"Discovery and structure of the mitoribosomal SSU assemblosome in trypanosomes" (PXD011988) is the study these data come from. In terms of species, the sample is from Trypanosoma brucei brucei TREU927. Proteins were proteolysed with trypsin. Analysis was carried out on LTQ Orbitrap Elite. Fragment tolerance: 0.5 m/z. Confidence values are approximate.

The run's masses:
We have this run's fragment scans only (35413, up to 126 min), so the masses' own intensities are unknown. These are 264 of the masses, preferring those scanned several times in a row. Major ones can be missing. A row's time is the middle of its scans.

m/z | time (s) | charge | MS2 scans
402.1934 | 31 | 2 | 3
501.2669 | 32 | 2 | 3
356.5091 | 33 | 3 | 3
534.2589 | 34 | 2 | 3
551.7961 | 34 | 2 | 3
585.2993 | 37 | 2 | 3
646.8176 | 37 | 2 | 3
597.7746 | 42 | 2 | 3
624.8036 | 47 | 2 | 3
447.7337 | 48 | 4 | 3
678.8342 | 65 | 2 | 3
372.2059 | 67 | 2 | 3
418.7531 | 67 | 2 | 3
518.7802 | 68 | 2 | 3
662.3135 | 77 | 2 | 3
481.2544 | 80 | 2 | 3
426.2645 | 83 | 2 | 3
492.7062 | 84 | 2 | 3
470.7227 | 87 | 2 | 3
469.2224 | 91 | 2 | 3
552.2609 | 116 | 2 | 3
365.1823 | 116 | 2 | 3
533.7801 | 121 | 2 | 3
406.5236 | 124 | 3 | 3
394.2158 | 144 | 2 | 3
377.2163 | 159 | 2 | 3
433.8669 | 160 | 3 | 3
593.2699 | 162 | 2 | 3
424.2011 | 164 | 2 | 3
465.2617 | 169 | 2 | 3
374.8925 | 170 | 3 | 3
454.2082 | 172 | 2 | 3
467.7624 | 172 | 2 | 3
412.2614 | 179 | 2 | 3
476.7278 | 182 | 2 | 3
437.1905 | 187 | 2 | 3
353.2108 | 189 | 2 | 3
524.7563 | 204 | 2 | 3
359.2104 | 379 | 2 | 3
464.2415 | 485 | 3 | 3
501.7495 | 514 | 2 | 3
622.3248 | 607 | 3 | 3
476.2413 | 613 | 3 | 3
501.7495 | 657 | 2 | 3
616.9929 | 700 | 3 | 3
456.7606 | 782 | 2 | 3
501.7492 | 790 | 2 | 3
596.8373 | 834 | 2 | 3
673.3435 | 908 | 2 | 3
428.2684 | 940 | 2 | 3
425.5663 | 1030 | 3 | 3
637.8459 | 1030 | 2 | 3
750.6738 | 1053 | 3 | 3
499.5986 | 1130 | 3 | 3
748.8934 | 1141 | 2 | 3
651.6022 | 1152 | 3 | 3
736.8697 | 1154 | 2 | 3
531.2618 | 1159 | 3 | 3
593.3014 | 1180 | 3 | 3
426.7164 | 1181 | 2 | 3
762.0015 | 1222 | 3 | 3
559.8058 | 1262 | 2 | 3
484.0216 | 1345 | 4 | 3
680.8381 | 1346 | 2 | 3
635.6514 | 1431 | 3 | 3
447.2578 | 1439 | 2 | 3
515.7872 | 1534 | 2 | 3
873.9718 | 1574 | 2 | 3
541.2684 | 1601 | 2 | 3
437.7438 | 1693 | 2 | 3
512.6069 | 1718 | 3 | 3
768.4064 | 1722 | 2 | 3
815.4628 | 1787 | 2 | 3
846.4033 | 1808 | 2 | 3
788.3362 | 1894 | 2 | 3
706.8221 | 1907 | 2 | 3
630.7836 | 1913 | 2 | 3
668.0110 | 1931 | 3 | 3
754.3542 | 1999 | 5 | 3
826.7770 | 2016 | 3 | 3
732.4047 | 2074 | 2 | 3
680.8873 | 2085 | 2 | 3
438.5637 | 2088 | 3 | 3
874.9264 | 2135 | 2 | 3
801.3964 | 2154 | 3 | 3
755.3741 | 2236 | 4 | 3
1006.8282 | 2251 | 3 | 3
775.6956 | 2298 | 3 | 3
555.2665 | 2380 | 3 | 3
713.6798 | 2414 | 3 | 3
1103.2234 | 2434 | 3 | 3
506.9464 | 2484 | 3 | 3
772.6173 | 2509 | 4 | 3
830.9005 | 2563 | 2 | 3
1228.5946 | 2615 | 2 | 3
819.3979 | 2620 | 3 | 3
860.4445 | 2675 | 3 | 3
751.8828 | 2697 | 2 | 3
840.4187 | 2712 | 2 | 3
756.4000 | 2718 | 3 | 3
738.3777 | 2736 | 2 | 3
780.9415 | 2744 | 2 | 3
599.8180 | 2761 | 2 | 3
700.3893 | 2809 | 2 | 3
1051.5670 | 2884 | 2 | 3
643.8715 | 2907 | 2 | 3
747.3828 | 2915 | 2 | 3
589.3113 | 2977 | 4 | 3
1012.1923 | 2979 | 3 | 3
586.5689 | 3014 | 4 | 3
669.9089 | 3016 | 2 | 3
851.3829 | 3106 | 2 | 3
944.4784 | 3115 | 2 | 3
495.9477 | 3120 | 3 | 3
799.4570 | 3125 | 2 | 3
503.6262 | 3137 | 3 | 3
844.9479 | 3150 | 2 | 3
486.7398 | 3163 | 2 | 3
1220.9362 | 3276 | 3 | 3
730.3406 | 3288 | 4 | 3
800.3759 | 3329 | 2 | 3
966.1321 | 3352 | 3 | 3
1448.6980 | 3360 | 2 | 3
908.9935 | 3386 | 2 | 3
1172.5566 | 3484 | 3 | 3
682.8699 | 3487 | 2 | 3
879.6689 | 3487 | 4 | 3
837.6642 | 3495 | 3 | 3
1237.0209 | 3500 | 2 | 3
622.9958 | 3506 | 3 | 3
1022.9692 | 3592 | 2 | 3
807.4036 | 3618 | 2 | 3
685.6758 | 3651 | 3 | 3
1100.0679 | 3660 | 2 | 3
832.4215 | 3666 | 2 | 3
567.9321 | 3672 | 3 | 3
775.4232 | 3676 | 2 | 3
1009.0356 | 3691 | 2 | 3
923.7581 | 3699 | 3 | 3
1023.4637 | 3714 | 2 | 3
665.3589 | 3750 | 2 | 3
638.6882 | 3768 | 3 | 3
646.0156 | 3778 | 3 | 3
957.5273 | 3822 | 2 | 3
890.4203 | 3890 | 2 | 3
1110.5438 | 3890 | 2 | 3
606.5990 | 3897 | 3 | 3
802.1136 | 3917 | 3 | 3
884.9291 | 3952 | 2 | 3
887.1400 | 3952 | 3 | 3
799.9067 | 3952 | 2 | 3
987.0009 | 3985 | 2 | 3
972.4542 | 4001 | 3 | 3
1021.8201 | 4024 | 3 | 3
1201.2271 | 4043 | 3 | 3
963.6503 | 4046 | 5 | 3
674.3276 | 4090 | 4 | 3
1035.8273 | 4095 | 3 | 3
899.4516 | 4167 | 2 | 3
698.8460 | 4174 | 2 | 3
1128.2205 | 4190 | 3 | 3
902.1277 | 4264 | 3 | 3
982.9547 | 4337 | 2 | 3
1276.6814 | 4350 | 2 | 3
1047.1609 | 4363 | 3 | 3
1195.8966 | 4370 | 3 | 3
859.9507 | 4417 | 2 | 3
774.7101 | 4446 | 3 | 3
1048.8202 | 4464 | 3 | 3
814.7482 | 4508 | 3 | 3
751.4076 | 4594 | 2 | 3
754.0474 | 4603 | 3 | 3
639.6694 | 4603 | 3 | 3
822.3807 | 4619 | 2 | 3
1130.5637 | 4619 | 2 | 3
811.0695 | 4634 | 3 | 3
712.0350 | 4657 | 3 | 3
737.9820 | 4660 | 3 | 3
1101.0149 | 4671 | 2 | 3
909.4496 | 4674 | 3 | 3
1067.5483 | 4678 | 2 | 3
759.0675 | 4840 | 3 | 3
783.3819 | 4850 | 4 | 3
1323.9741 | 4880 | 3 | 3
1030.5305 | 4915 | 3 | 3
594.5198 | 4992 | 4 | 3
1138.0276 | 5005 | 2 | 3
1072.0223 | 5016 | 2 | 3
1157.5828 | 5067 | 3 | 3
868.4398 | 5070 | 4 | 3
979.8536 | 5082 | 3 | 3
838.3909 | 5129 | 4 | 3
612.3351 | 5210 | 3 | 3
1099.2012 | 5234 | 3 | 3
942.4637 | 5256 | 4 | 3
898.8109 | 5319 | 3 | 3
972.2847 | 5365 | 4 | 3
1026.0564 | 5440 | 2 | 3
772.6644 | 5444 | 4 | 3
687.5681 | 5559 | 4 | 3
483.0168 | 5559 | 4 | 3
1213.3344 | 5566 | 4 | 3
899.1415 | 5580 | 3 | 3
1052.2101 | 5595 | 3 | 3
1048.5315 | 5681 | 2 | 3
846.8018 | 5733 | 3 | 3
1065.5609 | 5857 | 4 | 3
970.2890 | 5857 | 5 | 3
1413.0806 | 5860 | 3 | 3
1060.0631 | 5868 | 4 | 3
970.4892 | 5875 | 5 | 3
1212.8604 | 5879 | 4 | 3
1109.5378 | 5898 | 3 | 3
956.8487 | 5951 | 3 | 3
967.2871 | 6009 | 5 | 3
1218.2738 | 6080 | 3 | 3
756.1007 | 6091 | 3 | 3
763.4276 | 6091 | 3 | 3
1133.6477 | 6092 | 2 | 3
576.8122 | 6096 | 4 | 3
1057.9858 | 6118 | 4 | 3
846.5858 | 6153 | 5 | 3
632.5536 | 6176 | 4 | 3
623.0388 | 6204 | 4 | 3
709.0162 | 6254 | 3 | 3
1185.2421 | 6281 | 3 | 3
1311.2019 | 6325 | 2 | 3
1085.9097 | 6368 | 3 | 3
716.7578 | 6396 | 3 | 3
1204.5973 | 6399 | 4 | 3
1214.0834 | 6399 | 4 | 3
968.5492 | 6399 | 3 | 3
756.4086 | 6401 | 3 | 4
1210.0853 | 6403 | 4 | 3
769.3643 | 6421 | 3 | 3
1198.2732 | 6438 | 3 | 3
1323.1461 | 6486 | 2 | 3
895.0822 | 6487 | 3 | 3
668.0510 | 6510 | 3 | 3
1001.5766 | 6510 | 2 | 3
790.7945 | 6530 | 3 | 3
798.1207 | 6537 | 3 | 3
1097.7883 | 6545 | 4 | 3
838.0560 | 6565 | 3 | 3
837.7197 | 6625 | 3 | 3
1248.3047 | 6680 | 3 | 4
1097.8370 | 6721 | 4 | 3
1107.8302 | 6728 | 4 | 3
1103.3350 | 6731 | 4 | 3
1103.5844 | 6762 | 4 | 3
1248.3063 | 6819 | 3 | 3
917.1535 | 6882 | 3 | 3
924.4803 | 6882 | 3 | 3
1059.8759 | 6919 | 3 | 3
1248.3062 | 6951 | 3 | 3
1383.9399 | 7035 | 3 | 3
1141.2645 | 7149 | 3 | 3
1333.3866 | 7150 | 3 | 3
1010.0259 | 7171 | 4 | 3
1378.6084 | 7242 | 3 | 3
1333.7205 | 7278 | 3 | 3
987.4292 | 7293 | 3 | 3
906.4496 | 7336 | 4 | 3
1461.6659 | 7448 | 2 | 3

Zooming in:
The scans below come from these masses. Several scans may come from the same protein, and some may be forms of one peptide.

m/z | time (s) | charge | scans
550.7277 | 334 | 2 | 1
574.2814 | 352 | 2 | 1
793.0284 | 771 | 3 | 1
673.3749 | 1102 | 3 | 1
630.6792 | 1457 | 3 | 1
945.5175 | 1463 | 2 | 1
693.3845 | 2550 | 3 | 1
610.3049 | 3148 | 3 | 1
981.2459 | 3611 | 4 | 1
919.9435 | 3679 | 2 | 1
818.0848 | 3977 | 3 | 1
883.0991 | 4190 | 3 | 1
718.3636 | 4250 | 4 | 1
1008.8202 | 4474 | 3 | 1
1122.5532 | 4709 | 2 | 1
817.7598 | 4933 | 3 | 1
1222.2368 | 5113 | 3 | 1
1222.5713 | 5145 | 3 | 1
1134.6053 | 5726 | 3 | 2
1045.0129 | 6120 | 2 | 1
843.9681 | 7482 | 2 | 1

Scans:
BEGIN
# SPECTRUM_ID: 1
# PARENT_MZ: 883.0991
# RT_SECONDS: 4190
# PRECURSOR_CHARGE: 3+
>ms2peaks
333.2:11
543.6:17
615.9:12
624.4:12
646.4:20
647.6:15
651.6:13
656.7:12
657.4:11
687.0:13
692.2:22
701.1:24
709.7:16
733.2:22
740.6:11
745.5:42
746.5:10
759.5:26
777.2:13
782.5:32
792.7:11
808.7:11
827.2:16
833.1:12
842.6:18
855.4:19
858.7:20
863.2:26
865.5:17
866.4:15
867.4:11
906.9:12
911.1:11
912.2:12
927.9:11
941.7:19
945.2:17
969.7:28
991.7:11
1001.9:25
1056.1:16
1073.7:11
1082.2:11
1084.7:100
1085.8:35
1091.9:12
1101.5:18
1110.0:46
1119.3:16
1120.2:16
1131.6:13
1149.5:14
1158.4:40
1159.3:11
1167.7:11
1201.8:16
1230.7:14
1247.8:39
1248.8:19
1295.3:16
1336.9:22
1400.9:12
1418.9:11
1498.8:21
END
Suggested sequence: NMHYGTTYYVVAYPEVLEALSAR (90%)
From: Methyltransferase type 11 domain-containing protein (Tb09.211.4740, Q38D36)
Matched peaks: 1084.7 [y10] | 1158.4 [b20^2+] | 1247.8 [y11] | 1085.8 [y10 M+1] | 782.5 [b13^2+] | 759.5 [y7] | 1001.9 [b17^2+] | 646.4 [y6] | 858.7 [y8] | 1248.8 [y11 M+1] | 1101.5 [b19^2+] | 945.2 [b16^2+] | 709.7 [y13^2+] | 1201.8 [y21^2+ or b21^2+] | 1230.7 [b10 or y11-NH3] | 1131.6 [b9] | 624.4 [y11^2+] | 1400.9 [y13-NH3 or b12] | 333.2 [y3]

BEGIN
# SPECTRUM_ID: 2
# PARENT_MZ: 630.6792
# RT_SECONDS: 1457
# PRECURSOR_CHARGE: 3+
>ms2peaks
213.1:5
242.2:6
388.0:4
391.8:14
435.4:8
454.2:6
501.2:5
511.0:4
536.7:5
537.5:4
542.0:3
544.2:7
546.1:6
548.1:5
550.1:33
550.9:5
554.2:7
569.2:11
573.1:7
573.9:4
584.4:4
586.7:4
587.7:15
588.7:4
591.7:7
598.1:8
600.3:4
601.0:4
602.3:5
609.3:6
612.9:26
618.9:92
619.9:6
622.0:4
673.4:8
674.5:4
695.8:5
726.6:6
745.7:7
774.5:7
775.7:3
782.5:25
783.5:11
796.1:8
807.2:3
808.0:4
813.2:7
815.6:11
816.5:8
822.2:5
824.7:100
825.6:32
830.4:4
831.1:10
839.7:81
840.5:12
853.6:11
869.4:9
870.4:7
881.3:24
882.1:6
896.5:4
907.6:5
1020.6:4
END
Suggested sequence: VLSTGDKVDNSTATLLQK (99%)
From: 60S acidic ribosomal protein P0 (Tb11.46.0001, Q386V3)
Matched peaks: 839.7 [y16^2+] | 550.1 [b11-H2O^2+] | 782.5 [b8-H2O] | 783.5 [b8-H2O M+1] | 673.4 [y6] | 796.1 [y15^2+] | 774.5 [y7] | 213.1 [b2] | 602.3 [y5] | 501.2 [y4] | 584.4 [y5-H2O] | 674.5 [y6 M+1]

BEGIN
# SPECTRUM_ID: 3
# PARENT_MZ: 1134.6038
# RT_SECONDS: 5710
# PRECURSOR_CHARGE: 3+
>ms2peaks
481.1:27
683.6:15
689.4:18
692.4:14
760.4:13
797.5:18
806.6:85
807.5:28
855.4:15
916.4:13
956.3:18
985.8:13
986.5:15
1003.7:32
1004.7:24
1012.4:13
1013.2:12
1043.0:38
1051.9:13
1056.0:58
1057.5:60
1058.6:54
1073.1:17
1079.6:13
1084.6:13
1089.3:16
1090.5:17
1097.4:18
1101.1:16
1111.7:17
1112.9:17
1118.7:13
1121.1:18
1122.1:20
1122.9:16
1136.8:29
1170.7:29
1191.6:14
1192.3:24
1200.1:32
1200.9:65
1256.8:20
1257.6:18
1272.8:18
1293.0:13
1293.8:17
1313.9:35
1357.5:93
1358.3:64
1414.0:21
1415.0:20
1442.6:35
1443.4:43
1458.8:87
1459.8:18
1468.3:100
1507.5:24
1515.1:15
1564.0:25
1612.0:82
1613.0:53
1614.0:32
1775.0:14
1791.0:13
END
Suggested sequence: YLLEGISNISAMSLGAGIPTAATLPHMIVDAFK (99%)
From: 60S acidic ribosomal protein P0 (Tb11.46.0001, Q386V3)
Matched peaks: 1357.5 [y27^2+] | 806.6 [y15^2+ or y7-NH3] | 1612.0 [y15] | 1057.5 [y9] | 1056.0 [y21^2+] | 1613.0 [y15 M+1] | 1043.0 [y31^3+] | 1313.9 [y26^2+] | 1442.6 [y29^2+] | 1003.7 [b9] | 1200.1 [y24^2+] | 1170.7 [y10] | 481.1 [y8^2+] | 1004.7 [b9 M+1] | 1414.0 [y13 or y28^2+] | 1256.8 [y25^2+] | 689.4 [b6] | 1121.1 [y22^2+] | 1090.5 [b10] | 1515.1 [y14] | 692.4 [y6] | 1012.4 [y20^2+] | 1791.0 [b18]

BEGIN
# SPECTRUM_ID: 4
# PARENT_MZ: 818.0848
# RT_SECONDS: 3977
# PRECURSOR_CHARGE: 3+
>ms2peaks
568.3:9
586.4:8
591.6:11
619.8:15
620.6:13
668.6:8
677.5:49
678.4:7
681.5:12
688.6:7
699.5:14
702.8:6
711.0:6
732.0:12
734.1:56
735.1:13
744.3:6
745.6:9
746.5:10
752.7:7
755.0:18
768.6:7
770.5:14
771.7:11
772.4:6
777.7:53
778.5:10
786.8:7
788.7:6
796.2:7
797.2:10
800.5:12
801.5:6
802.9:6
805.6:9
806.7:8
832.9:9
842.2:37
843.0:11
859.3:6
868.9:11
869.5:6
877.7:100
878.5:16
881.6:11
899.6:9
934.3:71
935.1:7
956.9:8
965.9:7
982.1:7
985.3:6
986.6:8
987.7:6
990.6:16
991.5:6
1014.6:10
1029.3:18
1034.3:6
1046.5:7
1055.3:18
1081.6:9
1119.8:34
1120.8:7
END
Suggested sequence: TLEELLAESIN(deam)GALQNTGLHDGR (90%)
From: propanoyl-CoA C-acyltransferase (Tb08.26A17.500, Q57XD5)
Matched peaks: 877.7 [y17^2+] | 934.3 [y18^2+] | 734.1 [y14^2+] | 777.7 [y15^2+] | 677.5 [y13^2+] | 842.2 [y16^2+] | 1119.8 [y21^2+] | 1055.3 [y20^2+] | 990.6 [y19^2+] | 619.8 [y12^2+] | 770.5 [b7] | 699.5 [b6] | 681.5 [b6-H2O] | 591.6 [y11^2+] | 899.6 [b8] | 1081.6 [b10-H2O] | 568.3 [b5-H2O] | 986.6 [b9] | 586.4 [b5] | 985.3 [b19^2+] | 869.5 [y8] | 987.7 [b9 M+1]

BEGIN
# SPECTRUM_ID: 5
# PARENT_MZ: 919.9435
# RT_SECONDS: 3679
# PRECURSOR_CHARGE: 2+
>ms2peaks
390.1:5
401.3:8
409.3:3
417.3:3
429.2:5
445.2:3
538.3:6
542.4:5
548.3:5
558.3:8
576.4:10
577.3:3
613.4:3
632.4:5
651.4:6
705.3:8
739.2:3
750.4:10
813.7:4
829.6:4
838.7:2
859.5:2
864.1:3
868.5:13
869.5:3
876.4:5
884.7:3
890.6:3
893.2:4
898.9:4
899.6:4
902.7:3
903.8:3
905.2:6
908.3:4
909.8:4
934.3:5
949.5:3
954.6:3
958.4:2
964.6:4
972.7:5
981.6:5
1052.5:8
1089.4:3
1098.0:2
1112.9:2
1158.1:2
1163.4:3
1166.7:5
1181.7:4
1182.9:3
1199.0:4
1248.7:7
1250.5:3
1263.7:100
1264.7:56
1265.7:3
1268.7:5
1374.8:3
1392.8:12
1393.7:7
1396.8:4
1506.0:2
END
Suggested sequence: EGFLEPSDDVVLEYAR (99%)
From: Methyltransferase type 11 domain-containing protein (Tb09.211.4740, Q38D36)
Matched peaks: 1263.7 [y11] | 1264.7 [y11 M+1] | 1392.8 [y12] | 576.4 [b5] | 750.4 [y6] | 558.3 [b5-H2O] | 1393.7 [y12 M+1] | 651.4 [y5] | 538.3 [y4] | 1166.7 [y10] | 548.3 [a5] | 429.2 [b4-H2O] | 632.4 [y11^2+] | 964.6 [y8] | 409.3 [y3] | 1374.8 [y12-H2O] | 577.3 [b5 M+1] | 1506.0 [y13]

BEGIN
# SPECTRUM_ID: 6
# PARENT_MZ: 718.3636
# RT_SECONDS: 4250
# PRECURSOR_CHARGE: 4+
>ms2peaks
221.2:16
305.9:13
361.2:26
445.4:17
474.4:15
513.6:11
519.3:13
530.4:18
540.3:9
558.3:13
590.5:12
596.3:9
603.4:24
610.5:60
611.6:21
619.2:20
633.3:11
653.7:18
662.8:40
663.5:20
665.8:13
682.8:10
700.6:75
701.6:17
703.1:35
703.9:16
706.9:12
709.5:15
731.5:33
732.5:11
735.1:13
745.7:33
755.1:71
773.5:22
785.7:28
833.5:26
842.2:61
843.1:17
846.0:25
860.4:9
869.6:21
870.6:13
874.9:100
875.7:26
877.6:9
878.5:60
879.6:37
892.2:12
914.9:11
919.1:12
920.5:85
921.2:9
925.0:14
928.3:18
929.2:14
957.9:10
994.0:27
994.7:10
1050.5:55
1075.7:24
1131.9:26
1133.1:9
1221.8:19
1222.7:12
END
Suggested sequence: none found

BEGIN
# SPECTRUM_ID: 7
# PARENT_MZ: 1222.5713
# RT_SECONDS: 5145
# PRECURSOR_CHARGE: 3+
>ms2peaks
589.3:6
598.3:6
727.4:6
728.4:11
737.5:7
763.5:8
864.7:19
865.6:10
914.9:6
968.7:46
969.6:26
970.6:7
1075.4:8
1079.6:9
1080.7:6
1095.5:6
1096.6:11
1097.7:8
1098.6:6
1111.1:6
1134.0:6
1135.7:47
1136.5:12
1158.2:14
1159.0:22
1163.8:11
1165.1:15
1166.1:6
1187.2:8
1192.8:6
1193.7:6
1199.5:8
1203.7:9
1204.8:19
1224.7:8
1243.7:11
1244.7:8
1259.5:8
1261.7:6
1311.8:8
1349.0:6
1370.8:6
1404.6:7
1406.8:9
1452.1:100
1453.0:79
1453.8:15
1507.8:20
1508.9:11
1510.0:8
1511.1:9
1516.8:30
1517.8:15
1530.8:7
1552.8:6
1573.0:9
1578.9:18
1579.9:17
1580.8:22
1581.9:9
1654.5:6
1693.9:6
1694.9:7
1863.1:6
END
Suggested sequence: SSSPFQEPNTAIYDSYLAWTYFQPMDVHIEK selected as M+1 (85%)
From: Uncharacterized protein (Tb03.48O8.780, Q582T1)
Matched peaks: 1452.1 [y24^2+] | 1135.7 [y28^3+] | 968.7 [y8] | 969.6 [y8 M+1] | 1507.8 [y12] | 1096.6 [y9] | 1508.9 [y12 M+1] | 1243.7 [y10] | 1079.6 [b19^2+ or y9-NH3] | 1203.7 [y19^2+] | 1406.8 [y11] | 1259.5 [b12] | 1097.7 [y9 M+1] | 1075.4 [b10] | 763.5 [b7] | 1244.7 [y10 M+1] | 1694.9 [y13 M+1] | 1693.9 [y13]

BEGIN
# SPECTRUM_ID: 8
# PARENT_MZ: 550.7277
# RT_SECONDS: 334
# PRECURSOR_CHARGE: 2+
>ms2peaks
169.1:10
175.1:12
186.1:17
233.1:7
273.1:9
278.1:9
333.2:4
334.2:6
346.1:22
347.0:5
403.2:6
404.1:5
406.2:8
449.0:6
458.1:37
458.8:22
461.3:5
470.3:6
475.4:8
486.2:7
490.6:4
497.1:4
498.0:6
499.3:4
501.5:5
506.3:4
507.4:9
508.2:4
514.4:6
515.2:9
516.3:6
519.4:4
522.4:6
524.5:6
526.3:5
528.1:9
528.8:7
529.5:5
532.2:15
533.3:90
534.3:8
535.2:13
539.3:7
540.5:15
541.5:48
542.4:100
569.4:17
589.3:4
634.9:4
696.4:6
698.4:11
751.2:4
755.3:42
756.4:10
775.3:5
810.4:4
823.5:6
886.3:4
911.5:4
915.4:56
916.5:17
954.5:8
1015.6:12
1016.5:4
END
Suggested sequence: GQC(cam)GEYQMK (99%)
From: propanoyl-CoA C-acyltransferase (Tb08.26A17.500, Q57XD5)
Matched peaks: 915.4 [y7] | 541.5 [p-H2O^2+] | 755.3 [y6] | 458.1 [y7^2+] | 346.1 [b3] | 186.1 [b2] | 569.4 [y4] | 916.5 [y7 M+1] | 532.2 [b5] | 698.4 [y5] | 169.1 [b2-NH3] | 756.4 [y6 M+1] | 278.1 [y2] | 515.2 [b5-NH3] | 406.2 [y3] | 954.5 [b8] | 522.4 [y8^2+] | 403.2 [b4]

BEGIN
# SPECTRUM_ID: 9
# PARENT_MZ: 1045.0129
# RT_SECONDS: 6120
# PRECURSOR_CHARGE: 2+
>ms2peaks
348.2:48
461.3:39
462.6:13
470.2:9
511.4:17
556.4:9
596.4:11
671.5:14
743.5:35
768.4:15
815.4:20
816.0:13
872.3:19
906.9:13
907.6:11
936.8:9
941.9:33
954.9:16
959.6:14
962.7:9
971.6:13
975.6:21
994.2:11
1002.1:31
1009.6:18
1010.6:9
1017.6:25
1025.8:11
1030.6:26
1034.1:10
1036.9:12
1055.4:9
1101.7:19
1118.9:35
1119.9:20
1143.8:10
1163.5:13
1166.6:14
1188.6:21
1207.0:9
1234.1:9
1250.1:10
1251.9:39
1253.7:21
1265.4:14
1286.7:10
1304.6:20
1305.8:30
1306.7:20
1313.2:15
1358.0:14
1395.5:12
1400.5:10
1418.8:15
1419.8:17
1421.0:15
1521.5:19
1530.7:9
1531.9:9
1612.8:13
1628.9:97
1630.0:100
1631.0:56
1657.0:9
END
Suggested sequence: SPYLPINWFLDYFEER (90%)
From: Methyltransferase type 11 domain-containing protein (Tb09.211.4740, Q38D36)
Matched peaks: 1630.0 [y12 M+1] | 1628.9 [y12] | 348.2 [b3] | 461.3 [b4] | 1118.9 [y8 or b9] | 743.5 [y5] | 1304.6 [y9] | 1101.7 [b9-NH3 or y8-NH3] | 1418.8 [y10] | 768.4 [b7-NH3] | 671.5 [b6] | 971.6 [y7 or b8] | 1286.7 [y9-H2O] | 1657.0 [b13]

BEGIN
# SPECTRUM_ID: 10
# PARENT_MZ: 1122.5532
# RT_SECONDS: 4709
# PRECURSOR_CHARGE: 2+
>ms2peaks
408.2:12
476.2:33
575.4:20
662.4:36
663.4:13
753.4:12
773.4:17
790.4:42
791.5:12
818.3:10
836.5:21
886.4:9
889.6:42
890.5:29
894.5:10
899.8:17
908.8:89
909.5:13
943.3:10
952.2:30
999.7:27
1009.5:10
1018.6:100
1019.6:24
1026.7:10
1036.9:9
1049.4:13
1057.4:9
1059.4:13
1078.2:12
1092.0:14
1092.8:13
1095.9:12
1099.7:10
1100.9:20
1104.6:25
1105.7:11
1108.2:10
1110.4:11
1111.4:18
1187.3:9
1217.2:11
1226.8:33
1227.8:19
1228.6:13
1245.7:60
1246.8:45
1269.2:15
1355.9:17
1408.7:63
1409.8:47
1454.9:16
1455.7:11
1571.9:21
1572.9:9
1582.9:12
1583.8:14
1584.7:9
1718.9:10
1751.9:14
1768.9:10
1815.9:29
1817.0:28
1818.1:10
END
Suggested sequence: LDISPFYYQVEVQSVWDR (99%)
From: 60S acidic ribosomal protein P0 (Tb11.46.0001, Q386V3)
Matched peaks: 1018.6 [y8] | 908.8 [y14^2+] | 1408.7 [y11] | 1245.7 [y10] | 1409.8 [y11 M+1] | 1246.8 [y10 M+1] | 790.4 [y6] | 889.6 [y7] | 662.4 [y5] | 476.2 [y3] | 1226.8 [b10] | 952.2 [y15^2+] | 890.5 [y7 M+1] | 1815.9 [y14] | 1817.0 [y14 M+1] | 999.7 [y16-H2O^2+ or b8] | 1019.6 [y8 M+1] | 836.5 [b7] | 1571.9 [y12] | 575.4 [y4] | 1227.8 [b10 M+1] | 773.4 [y6-NH3] | 1355.9 [b11] | 1454.9 [b12] | 1583.8 [b13 M+1] | 1751.9 [b15-NH3] | 663.4 [y5 M+1] | 1582.9 [b13] | 791.5 [y6 M+1] | 1455.7 [b12 M+1] | 1768.9 [b15] | 1718.9 [y13] | 1572.9 [y12 M+1]

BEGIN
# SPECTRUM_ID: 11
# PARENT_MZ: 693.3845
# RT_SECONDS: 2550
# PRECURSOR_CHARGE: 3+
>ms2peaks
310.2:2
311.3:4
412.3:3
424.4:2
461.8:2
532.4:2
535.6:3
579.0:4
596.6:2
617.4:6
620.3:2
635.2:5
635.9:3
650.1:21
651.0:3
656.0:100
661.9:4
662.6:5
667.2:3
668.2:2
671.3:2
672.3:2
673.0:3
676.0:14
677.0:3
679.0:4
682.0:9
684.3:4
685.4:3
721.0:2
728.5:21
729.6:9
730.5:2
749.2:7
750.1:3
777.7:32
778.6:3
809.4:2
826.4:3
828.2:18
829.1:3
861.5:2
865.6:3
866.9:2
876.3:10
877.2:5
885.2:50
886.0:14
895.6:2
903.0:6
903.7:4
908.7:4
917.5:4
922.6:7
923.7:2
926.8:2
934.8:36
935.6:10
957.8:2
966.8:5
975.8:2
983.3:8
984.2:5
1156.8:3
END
Suggested sequence: IPVNTGGGLLSFGHPVGATGVK (99%)
From: propanoyl-CoA C-acyltransferase (Tb08.26A17.500, Q57XD5)
Matched peaks: 656.0 [y21^3+] | 885.2 [y19^2+] | 934.8 [y20^2+] | 777.7 [y17^2+] | 650.1 [y21-H2O^3+ or y21-NH3^3+] | 728.5 [y8] | 828.2 [y18^2+] | 676.0 [b14^2+] | 876.3 [y19-H2O^2+ or y19-NH3^2+] | 729.6 [y8 M+1] | 983.3 [y21^2+] | 865.6 [y9] | 424.4 [b4] | 809.4 [b9] | 532.4 [y6] | 310.2 [b3]

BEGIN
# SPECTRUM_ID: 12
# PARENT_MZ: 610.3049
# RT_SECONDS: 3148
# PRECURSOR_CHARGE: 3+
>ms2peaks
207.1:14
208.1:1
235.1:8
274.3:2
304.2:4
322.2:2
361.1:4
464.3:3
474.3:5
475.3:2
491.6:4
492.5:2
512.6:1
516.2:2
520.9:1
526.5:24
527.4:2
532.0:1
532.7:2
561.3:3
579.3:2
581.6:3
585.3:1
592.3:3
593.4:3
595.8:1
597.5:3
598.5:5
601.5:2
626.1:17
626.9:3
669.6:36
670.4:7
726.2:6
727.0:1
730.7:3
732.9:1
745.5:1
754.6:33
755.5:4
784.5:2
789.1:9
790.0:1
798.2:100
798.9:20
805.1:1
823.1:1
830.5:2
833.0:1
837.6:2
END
Suggested sequence: SFSGLSGPDGHWIMLPK (95%)
From: Uncharacterized protein (Tb03.48O8.780, Q582T1)
Matched peaks: 798.2 [y15^2+] | 669.6 [y12^2+] | 754.6 [y14^2+] | 526.5 [y15-H2O^3+] | 626.1 [y11^2+] | 207.1 [a2] | 789.1 [y15-H2O^2+] | 235.1 [b2] | 474.3 [b5-H2O] | 304.2 [b3-H2O] | 361.1 [b4-H2O] | 491.6 [y8^2+] | 561.3 [b6-H2O] | 597.5 [y10^2+] | 579.3 [b6] | 601.5 [y5] | 784.5 [b15-H2O^2+] | 475.3 [b5-H2O M+1]

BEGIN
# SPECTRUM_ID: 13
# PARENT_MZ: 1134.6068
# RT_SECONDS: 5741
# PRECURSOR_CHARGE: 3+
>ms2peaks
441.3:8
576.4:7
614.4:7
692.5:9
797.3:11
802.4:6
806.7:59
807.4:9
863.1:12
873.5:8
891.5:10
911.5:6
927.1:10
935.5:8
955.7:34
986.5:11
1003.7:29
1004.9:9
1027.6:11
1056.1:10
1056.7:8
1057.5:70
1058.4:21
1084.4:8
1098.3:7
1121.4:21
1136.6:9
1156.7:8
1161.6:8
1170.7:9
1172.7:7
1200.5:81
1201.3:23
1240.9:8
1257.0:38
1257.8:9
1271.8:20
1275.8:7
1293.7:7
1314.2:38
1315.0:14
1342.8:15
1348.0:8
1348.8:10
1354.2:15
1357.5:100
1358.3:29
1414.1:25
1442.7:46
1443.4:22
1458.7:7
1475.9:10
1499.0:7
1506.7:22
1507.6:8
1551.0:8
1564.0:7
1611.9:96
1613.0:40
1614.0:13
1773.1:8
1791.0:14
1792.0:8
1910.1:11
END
The same precursor as scan 3. Shared peaks include that scan's y10, y15, y21^2+, y22^2+, y24^2+, y25^2+, y27^2+ and y29^2+.
Suggested sequence: YLLEGISNISAMSLGAGIPTAATLPHMIVDAFK (90%)
From: 60S acidic ribosomal protein P0 (Tb11.46.0001, Q386V3)
Matched peaks: 1357.5 [y27^2+] | 1611.9 [y15] | 1200.5 [y24^2+] | 1057.5 [y9] | 806.7 [y15^2+] | 1442.7 [y29^2+] | 1613.0 [y15 M+1] | 1257.0 [y25^2+] | 955.7 [y19^2+] | 1003.7 [b9] | 1414.1 [y28^2+] | 1506.7 [y30^2+] | 1121.4 [y22^2+] | 1058.4 [y9 M+1] | 1271.8 [y11] | 1342.8 [y12] | 1791.0 [b18] | 863.1 [y16^2+] | 1910.1 [y19] | 891.5 [y17^2+] | 927.1 [y18^2+] | 1056.1 [y21^2+] | 1475.9 [b14-NH3] | 692.5 [y6] | 1170.7 [y10] | 1156.7 [y23^2+] | 1792.0 [b18 M+1] | 873.5 [b8-NH3] | 935.5 [b19-H2O^2+] | 1161.6 [b11] | 576.4 [b5] | 1275.8 [b12-NH3]

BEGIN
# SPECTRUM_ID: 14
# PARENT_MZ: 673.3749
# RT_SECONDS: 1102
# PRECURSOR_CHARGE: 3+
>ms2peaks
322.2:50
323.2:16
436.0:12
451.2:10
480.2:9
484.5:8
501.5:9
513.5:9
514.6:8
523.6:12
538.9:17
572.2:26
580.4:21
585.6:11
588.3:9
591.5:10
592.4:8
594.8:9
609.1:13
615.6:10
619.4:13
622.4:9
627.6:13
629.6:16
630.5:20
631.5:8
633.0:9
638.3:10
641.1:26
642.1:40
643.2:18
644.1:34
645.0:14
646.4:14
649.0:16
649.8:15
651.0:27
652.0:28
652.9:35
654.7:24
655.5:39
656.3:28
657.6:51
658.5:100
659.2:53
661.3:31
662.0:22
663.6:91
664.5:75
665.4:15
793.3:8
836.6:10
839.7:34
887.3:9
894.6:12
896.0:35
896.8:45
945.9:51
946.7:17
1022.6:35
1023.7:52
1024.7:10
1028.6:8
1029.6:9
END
Suggested sequence: KVLSTGDKVDNSTATLLQK (90%)
From: 60S acidic ribosomal protein P0 (Tb11.46.0001, Q386V3)
Matched peaks: 659.2 [y12^2+] | 945.9 [y18^2+] | 896.0 [y17^2+] | 839.7 [y16^2+] | 501.5 [y4]

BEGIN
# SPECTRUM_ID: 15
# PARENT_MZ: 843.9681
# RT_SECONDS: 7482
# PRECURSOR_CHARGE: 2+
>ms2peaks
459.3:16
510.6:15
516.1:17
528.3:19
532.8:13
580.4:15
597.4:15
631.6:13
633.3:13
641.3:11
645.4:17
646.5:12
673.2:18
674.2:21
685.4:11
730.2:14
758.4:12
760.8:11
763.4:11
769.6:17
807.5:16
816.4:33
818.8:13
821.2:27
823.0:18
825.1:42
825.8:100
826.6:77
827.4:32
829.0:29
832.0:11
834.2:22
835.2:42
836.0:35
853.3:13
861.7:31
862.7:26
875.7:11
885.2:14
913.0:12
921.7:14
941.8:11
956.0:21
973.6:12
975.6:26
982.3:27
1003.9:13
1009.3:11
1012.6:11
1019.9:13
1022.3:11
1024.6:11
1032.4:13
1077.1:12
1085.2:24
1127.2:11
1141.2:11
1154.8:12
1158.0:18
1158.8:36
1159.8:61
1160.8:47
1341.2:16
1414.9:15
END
Suggested sequence: no reliable match

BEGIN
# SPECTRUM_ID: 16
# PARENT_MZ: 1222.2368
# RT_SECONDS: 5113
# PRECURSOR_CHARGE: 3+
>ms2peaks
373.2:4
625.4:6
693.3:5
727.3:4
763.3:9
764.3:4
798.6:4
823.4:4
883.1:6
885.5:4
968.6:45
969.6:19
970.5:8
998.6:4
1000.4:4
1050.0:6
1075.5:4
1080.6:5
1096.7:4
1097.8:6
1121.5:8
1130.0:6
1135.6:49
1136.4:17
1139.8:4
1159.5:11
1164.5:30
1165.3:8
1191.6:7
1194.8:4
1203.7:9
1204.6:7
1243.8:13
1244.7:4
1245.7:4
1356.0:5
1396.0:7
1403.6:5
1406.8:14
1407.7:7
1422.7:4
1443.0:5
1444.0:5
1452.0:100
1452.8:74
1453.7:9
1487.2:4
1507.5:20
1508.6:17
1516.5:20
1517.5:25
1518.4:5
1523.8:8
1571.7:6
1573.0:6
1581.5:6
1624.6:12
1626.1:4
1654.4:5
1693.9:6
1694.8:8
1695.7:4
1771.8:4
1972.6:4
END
Suggested sequence: SSSPFQEPNTAIYDSYLAWTYFQPMDVHIEK (99%)
From: Uncharacterized protein (Tb03.48O8.780, Q582T1)
Matched peaks: 1452.0 [y24^2+] | 1135.6 [y28^3+] | 968.6 [y8] | 1164.5 [y29^3+] | 1516.5 [y25^2+] | 1507.5 [y25-H2O^2+ or y12] | 969.6 [y8 M+1] | 1406.8 [y11] | 1243.8 [y10] | 1624.6 [b15] | 1203.7 [y19^2+] | 763.3 [b7] | 1694.8 [y13 M+1] | 1407.7 [y11 M+1] | 1693.9 [y13] | 625.4 [y5] | 883.1 [y14^2+] | 1244.7 [y10 M+1] | 885.5 [b16-H2O^2+] | 1422.7 [b13] | 1096.7 [y9] | 1075.5 [b10] | 764.3 [b7 M+1]

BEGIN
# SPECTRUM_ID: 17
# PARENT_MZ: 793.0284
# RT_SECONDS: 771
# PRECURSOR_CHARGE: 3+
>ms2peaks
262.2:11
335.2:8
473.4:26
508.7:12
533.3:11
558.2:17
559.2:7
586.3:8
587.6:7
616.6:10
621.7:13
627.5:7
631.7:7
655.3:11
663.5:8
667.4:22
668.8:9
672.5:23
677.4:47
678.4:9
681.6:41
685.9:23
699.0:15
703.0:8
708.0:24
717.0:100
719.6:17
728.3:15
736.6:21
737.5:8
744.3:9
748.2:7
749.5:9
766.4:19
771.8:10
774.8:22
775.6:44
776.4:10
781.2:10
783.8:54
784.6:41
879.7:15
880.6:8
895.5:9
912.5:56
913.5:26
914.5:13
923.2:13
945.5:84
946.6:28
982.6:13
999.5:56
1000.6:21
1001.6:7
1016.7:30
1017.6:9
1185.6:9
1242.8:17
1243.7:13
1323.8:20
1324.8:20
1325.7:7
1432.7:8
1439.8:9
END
Suggested sequence: SGGGSGREEASTEGVAPEVSPSSDK (90%)
From: Methyltransferase type 11 domain-containing protein (Tb09.211.4740, Q38D36)
Matched peaks: 717.0 [b16^2+] | 945.5 [y9] | 999.5 [y10-NH3] | 681.6 [b15^2+] | 1016.7 [y10 or y20^2+] | 946.6 [y9 M+1] | 473.4 [y9^2+] | 708.0 [b16-H2O^2+] | 736.6 [y15-H2O^2+] | 1000.6 [y10-NH3 M+1] | 719.6 [y7] | 879.7 [b19^2+] | 923.2 [b20^2+] | 533.3 [y5] | 262.2 [y2] | 781.2 [y16^2+] | 1432.7 [b16] | 631.7 [b14^2+]

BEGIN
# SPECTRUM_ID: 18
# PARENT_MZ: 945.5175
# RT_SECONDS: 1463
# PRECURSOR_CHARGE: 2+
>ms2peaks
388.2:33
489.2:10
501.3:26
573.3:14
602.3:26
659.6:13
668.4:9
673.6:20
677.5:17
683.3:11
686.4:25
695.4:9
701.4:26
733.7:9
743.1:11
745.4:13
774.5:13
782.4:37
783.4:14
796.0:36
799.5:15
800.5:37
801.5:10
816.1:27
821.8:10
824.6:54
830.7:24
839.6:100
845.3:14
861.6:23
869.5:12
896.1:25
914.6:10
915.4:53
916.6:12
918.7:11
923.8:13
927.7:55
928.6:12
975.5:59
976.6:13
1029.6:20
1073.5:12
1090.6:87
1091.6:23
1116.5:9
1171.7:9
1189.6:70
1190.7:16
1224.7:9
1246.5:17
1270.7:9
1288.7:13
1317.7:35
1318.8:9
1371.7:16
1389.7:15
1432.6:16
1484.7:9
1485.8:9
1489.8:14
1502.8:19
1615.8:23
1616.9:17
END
The same neutral mass as scan 2, at another charge and at about the same time. The peaks in common include that scan's y4, y5, y6, y7, y15^2+ and y16^2+.
Suggested sequence: VLSTGDKVDNSTATLLQK (90%)
From: 60S acidic ribosomal protein P0 (Tb11.46.0001, Q386V3)
Matched peaks: 839.6 [y16^2+] | 1090.6 [y10] | 1189.6 [y11] | 975.5 [y9] | 915.4 [b9] | 800.5 [b8] | 782.4 [b8-H2O] | 796.0 [y15^2+] | 1317.7 [y12] | 388.2 [y3] | 701.4 [b7] | 602.3 [y5] | 501.3 [y4] | 896.1 [y17^2+] | 1615.8 [b16] | 1091.6 [y10 M+1] | 861.6 [y8] | 673.6 [y6] | 1029.6 [b10] | 1502.8 [b15] | 1616.9 [b16 M+1] | 1190.7 [y11 M+1] | 1371.7 [b14-H2O] | 1389.7 [b14] | 573.3 [b6] | 1489.8 [y14] | 976.6 [y9 M+1] | 659.6 [y12^2+] | 774.5 [y7] | 745.4 [y14^2+] | 1288.7 [b13] | 916.6 [b9 M+1] | 1073.5 [y10-NH3] | 683.3 [b7-H2O] | 801.5 [b8 M+1] | 695.4 [b14^2+] | 1318.8 [y12 M+1] | 1270.7 [b13-H2O] | 1484.7 [b15-H2O] | 1116.5 [b11] | 1485.8 [b15-H2O M+1]

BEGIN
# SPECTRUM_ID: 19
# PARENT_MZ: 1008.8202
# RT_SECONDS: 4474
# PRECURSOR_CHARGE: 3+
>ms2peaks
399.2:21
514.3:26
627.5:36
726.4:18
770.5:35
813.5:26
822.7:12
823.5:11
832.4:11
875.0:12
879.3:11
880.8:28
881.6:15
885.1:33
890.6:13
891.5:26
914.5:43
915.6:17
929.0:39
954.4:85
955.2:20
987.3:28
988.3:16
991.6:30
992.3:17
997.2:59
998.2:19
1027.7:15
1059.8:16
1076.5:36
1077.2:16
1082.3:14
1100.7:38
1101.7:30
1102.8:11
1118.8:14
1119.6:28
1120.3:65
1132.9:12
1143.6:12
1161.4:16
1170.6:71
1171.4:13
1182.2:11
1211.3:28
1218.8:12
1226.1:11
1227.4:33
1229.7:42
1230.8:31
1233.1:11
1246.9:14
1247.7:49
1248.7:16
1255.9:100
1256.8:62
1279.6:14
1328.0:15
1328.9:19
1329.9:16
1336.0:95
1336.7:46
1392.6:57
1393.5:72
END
Suggested sequence: QLLC(cam)GNTSMIFTNSEVSDITSVLDSHR (99%)
From: 60S acidic ribosomal protein P0 (Tb11.46.0001, Q386V3)
Matched peaks: 1255.9 [y23^2+] | 1336.0 [y24^2+] | 954.4 [y17^2+] | 1392.6 [y25^2+] | 914.5 [y8] | 1229.7 [y11] | 1100.7 [b10-H2O] | 627.5 [y5] | 1076.5 [y19^2+] | 770.5 [b7-NH3] | 1227.4 [y22^2+] | 1230.8 [y11 M+1] | 1101.7 [b10-H2O M+1] | 880.8 [y16^2+] | 1119.6 [y20^2+] | 514.3 [y4] | 813.5 [y7] | 399.2 [y3] | 1328.9 [y12] | 726.4 [y6] | 915.6 [y8 M+1] | 1329.9 [y12 M+1] | 1027.7 [y9] | 1118.8 [b10]

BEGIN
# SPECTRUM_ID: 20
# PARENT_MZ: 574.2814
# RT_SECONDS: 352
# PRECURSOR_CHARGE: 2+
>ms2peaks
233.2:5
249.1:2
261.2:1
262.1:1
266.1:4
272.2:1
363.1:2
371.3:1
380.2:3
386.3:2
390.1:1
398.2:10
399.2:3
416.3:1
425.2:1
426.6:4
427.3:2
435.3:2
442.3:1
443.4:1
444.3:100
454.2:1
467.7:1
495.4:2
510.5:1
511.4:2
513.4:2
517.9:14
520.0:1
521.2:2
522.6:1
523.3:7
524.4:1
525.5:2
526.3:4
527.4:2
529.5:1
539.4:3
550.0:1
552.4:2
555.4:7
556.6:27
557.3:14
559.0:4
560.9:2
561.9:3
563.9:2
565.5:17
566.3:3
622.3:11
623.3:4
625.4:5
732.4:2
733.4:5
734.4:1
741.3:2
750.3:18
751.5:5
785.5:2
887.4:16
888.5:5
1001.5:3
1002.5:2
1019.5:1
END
Suggested sequence: LFHQVC(cam)TDK (99%)
From: 60S acidic ribosomal protein P0 (Tb11.46.0001, Q386V3)
Matched peaks: 444.3 [y7^2+] | 750.3 [y6] | 565.5 [p-H2O^2+] | 887.4 [y7] | 517.9 [y8^2+] | 622.3 [y5] | 398.2 [b3] | 523.3 [y4] | 751.5 [y6 M+1] | 733.4 [y6-NH3] | 625.4 [b5] | 233.2 [a2] | 888.5 [y7 M+1] | 526.3 [b4] | 623.3 [y5 M+1] | 399.2 [b3 M+1] | 1001.5 [b8] | 380.2 [b3-H2O] | 785.5 [b6] | 1002.5 [b8 M+1] | 527.4 [b4 M+1] | 734.4 [y6-NH3 M+1] | 524.4 [y4 M+1]

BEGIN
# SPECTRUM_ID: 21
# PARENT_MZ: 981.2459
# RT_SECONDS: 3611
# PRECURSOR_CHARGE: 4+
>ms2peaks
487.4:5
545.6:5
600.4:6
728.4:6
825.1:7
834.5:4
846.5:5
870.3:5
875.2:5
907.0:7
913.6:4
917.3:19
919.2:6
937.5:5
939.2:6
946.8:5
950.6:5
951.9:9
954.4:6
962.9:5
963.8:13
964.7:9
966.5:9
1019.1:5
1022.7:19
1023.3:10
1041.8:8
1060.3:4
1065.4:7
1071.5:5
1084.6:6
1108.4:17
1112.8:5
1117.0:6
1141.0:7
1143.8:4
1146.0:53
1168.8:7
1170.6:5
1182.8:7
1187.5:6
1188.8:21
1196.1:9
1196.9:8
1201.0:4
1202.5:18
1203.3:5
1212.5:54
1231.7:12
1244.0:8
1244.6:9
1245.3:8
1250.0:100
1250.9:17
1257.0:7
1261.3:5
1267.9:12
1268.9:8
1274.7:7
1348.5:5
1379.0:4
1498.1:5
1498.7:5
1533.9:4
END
Suggested sequence: VLELAAGHGQNIGAYPYAVHEIVMC(cam)DANAQQLQAIR selected as M+1 (75%); else VLELAAGHGQN(deam)IGAYPYAVHEIVMC(cam)DANAQQLQAIR (10%)
Either deamidation, or the instrument picked a heavier isotope.
From: Methyltransferase type 11 domain-containing protein (Tb09.211.4740, Q38D36)
Matched peaks for the first candidate: 1250.0 [b35^3+] | 1146.0 [b32^3+] | 1022.7 [b20-H2O^2+ or b29^3+] | 1202.5 [b23^2+] | 1267.9 [b24^2+] | 1041.8 [y9] | 600.4 [y5] | 728.4 [y6] | 487.4 [y4] | 913.6 [b18^2+]

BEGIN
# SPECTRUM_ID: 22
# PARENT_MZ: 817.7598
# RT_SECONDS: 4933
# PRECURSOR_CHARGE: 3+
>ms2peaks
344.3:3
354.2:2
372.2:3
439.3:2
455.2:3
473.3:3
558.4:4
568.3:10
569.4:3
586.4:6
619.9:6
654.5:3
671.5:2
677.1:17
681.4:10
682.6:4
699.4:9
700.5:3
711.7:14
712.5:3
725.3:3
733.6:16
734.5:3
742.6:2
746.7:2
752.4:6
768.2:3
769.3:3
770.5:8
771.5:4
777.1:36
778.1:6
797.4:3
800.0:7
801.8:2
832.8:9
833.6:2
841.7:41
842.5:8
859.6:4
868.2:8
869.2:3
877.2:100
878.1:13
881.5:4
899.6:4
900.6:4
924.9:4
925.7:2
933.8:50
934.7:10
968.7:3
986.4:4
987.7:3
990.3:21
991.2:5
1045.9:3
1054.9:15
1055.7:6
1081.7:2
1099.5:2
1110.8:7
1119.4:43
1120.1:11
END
Against scan 4, this peptide measures about 0.97 Da lighter. Recurring here: that scan's y12^2+, y13^2+, y14^2+, y16^2+, y17^2+, y19^2+, y20^2+ and y21^2+.
Suggested sequence: TLEELLAESINGALQNTGLHDGR (90%)
From: propanoyl-CoA C-acyltransferase (Tb08.26A17.500, Q57XD5)
Matched peaks: 877.2 [y17^2+] | 933.8 [y18^2+] | 1119.4 [y21^2+] | 841.7 [y16^2+] | 777.1 [y15^2+] | 990.3 [y19^2+] | 677.1 [y13^2+] | 733.6 [y14^2+] | 1054.9 [y20^2+] | 568.3 [b5-H2O] | 681.4 [b6-H2O] | 699.4 [b6] | 832.8 [y16-H2O^2+ or y16-NH3^2+] | 770.5 [b7] | 752.4 [b7-H2O] | 586.4 [b5] | 619.9 [y12^2+] | 986.4 [b9] | 771.5 [b7 M+1] | 881.5 [b8-H2O] | 682.6 [b6-H2O M+1] | 700.5 [b6 M+1] | 473.3 [b4] | 344.3 [b3] | 455.2 [b4-H2O] | 569.4 [b5-H2O M+1] | 1099.5 [b10] | 1081.7 [b10-H2O]

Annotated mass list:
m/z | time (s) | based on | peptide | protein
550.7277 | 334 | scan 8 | GQC(cam)GEYQMK | Tb08.26A17.500
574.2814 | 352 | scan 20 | LFHQVC(cam)TDK | 60S acidic ribosomal protein P0 (Q386V3)
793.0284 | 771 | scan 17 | SGGGSGREEASTEGVAPEVSPSSDK | Methyltransferase type 11 domain-containing protein (Q38D36)
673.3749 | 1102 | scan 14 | KVLSTGDKVDNSTATLLQK | 60S acidic ribosomal protein P0 (Q386V3)
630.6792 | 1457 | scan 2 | VLSTGDKVDNSTATLLQK | 60S acidic ribosomal protein P0 (Q386V3)
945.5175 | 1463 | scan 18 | VLSTGDKVDNSTATLLQK | 60S acidic ribosomal protein P0 (Q386V3)
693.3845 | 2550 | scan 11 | IPVNTGGGLLSFGHPVGATGVK | Tb08.26A17.500
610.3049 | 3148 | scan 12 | SFSGLSGPDGHWIMLPK | Tb03.48O8.780
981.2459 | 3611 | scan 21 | VLELAAGHGQNIGAYPYAVHEIVMC(cam)DANAQQLQAIR selected as M+1 (uncertain) | Methyltransferase type 11 domain-containing protein (Q38D36)
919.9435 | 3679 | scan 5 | EGFLEPSDDVVLEYAR | Methyltransferase type 11 domain-containing protein (Q38D36)
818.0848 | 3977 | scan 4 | TLEELLAESIN(deam)GALQNTGLHDGR | Tb08.26A17.500
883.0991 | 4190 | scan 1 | NMHYGTTYYVVAYPEVLEALSAR | Methyltransferase type 11 domain-containing protein (Q38D36)
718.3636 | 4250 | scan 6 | no label | -
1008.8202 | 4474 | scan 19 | QLLC(cam)GNTSMIFTNSEVSDITSVLDSHR | 60S acidic ribosomal protein P0 (Q386V3)
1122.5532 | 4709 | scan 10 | LDISPFYYQVEVQSVWDR | 60S acidic ribosomal protein P0 (Q386V3)
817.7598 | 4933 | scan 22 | TLEELLAESINGALQNTGLHDGR | Tb08.26A17.500
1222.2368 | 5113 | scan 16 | SSSPFQEPNTAIYDSYLAWTYFQPMDVHIEK | Tb03.48O8.780
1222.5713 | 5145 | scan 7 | SSSPFQEPNTAIYDSYLAWTYFQPMDVHIEK selected as M+1 | Tb03.48O8.780
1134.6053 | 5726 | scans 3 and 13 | YLLEGISNISAMSLGAGIPTAATLPHMIVDAFK | 60S acidic ribosomal protein P0 (Q386V3)
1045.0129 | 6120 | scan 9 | SPYLPINWFLDYFEER | Methyltransferase type 11 domain-containing protein (Q38D36)
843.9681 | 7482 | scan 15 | no label | -

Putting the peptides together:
- Scans 1, 5, 9, 17 and 21: 5 peptides of Methyltransferase type 11 domain-containing protein (Tb09.211.4740, Q38D36). These scans cover residues 32-56, 71-86, 204-239, 308-323 and 353-375 of its 386 residues.
- Scans 2, 3, 10, 13, 14, 18, 19 and 20: 6 peptides of 60S acidic ribosomal protein P0 (Tb11.46.0001, Q386V3). These scans cover residues 78-113, 166-202 and 221-253 of its 324 residues.
- Scans 4, 8, 11 and 22: 3 peptides of propanoyl-CoA C-acyltransferase (Tb08.26A17.500, Q57XD5). These scans cover residues 47-69, 372-393 and 404-412 of its 438 residues.
- Scans 7, 12 and 16: 2 peptides of Uncharacterized protein (Tb03.48O8.780, Q582T1). These scans cover residues 49-79 and 134-150 of its 156 residues.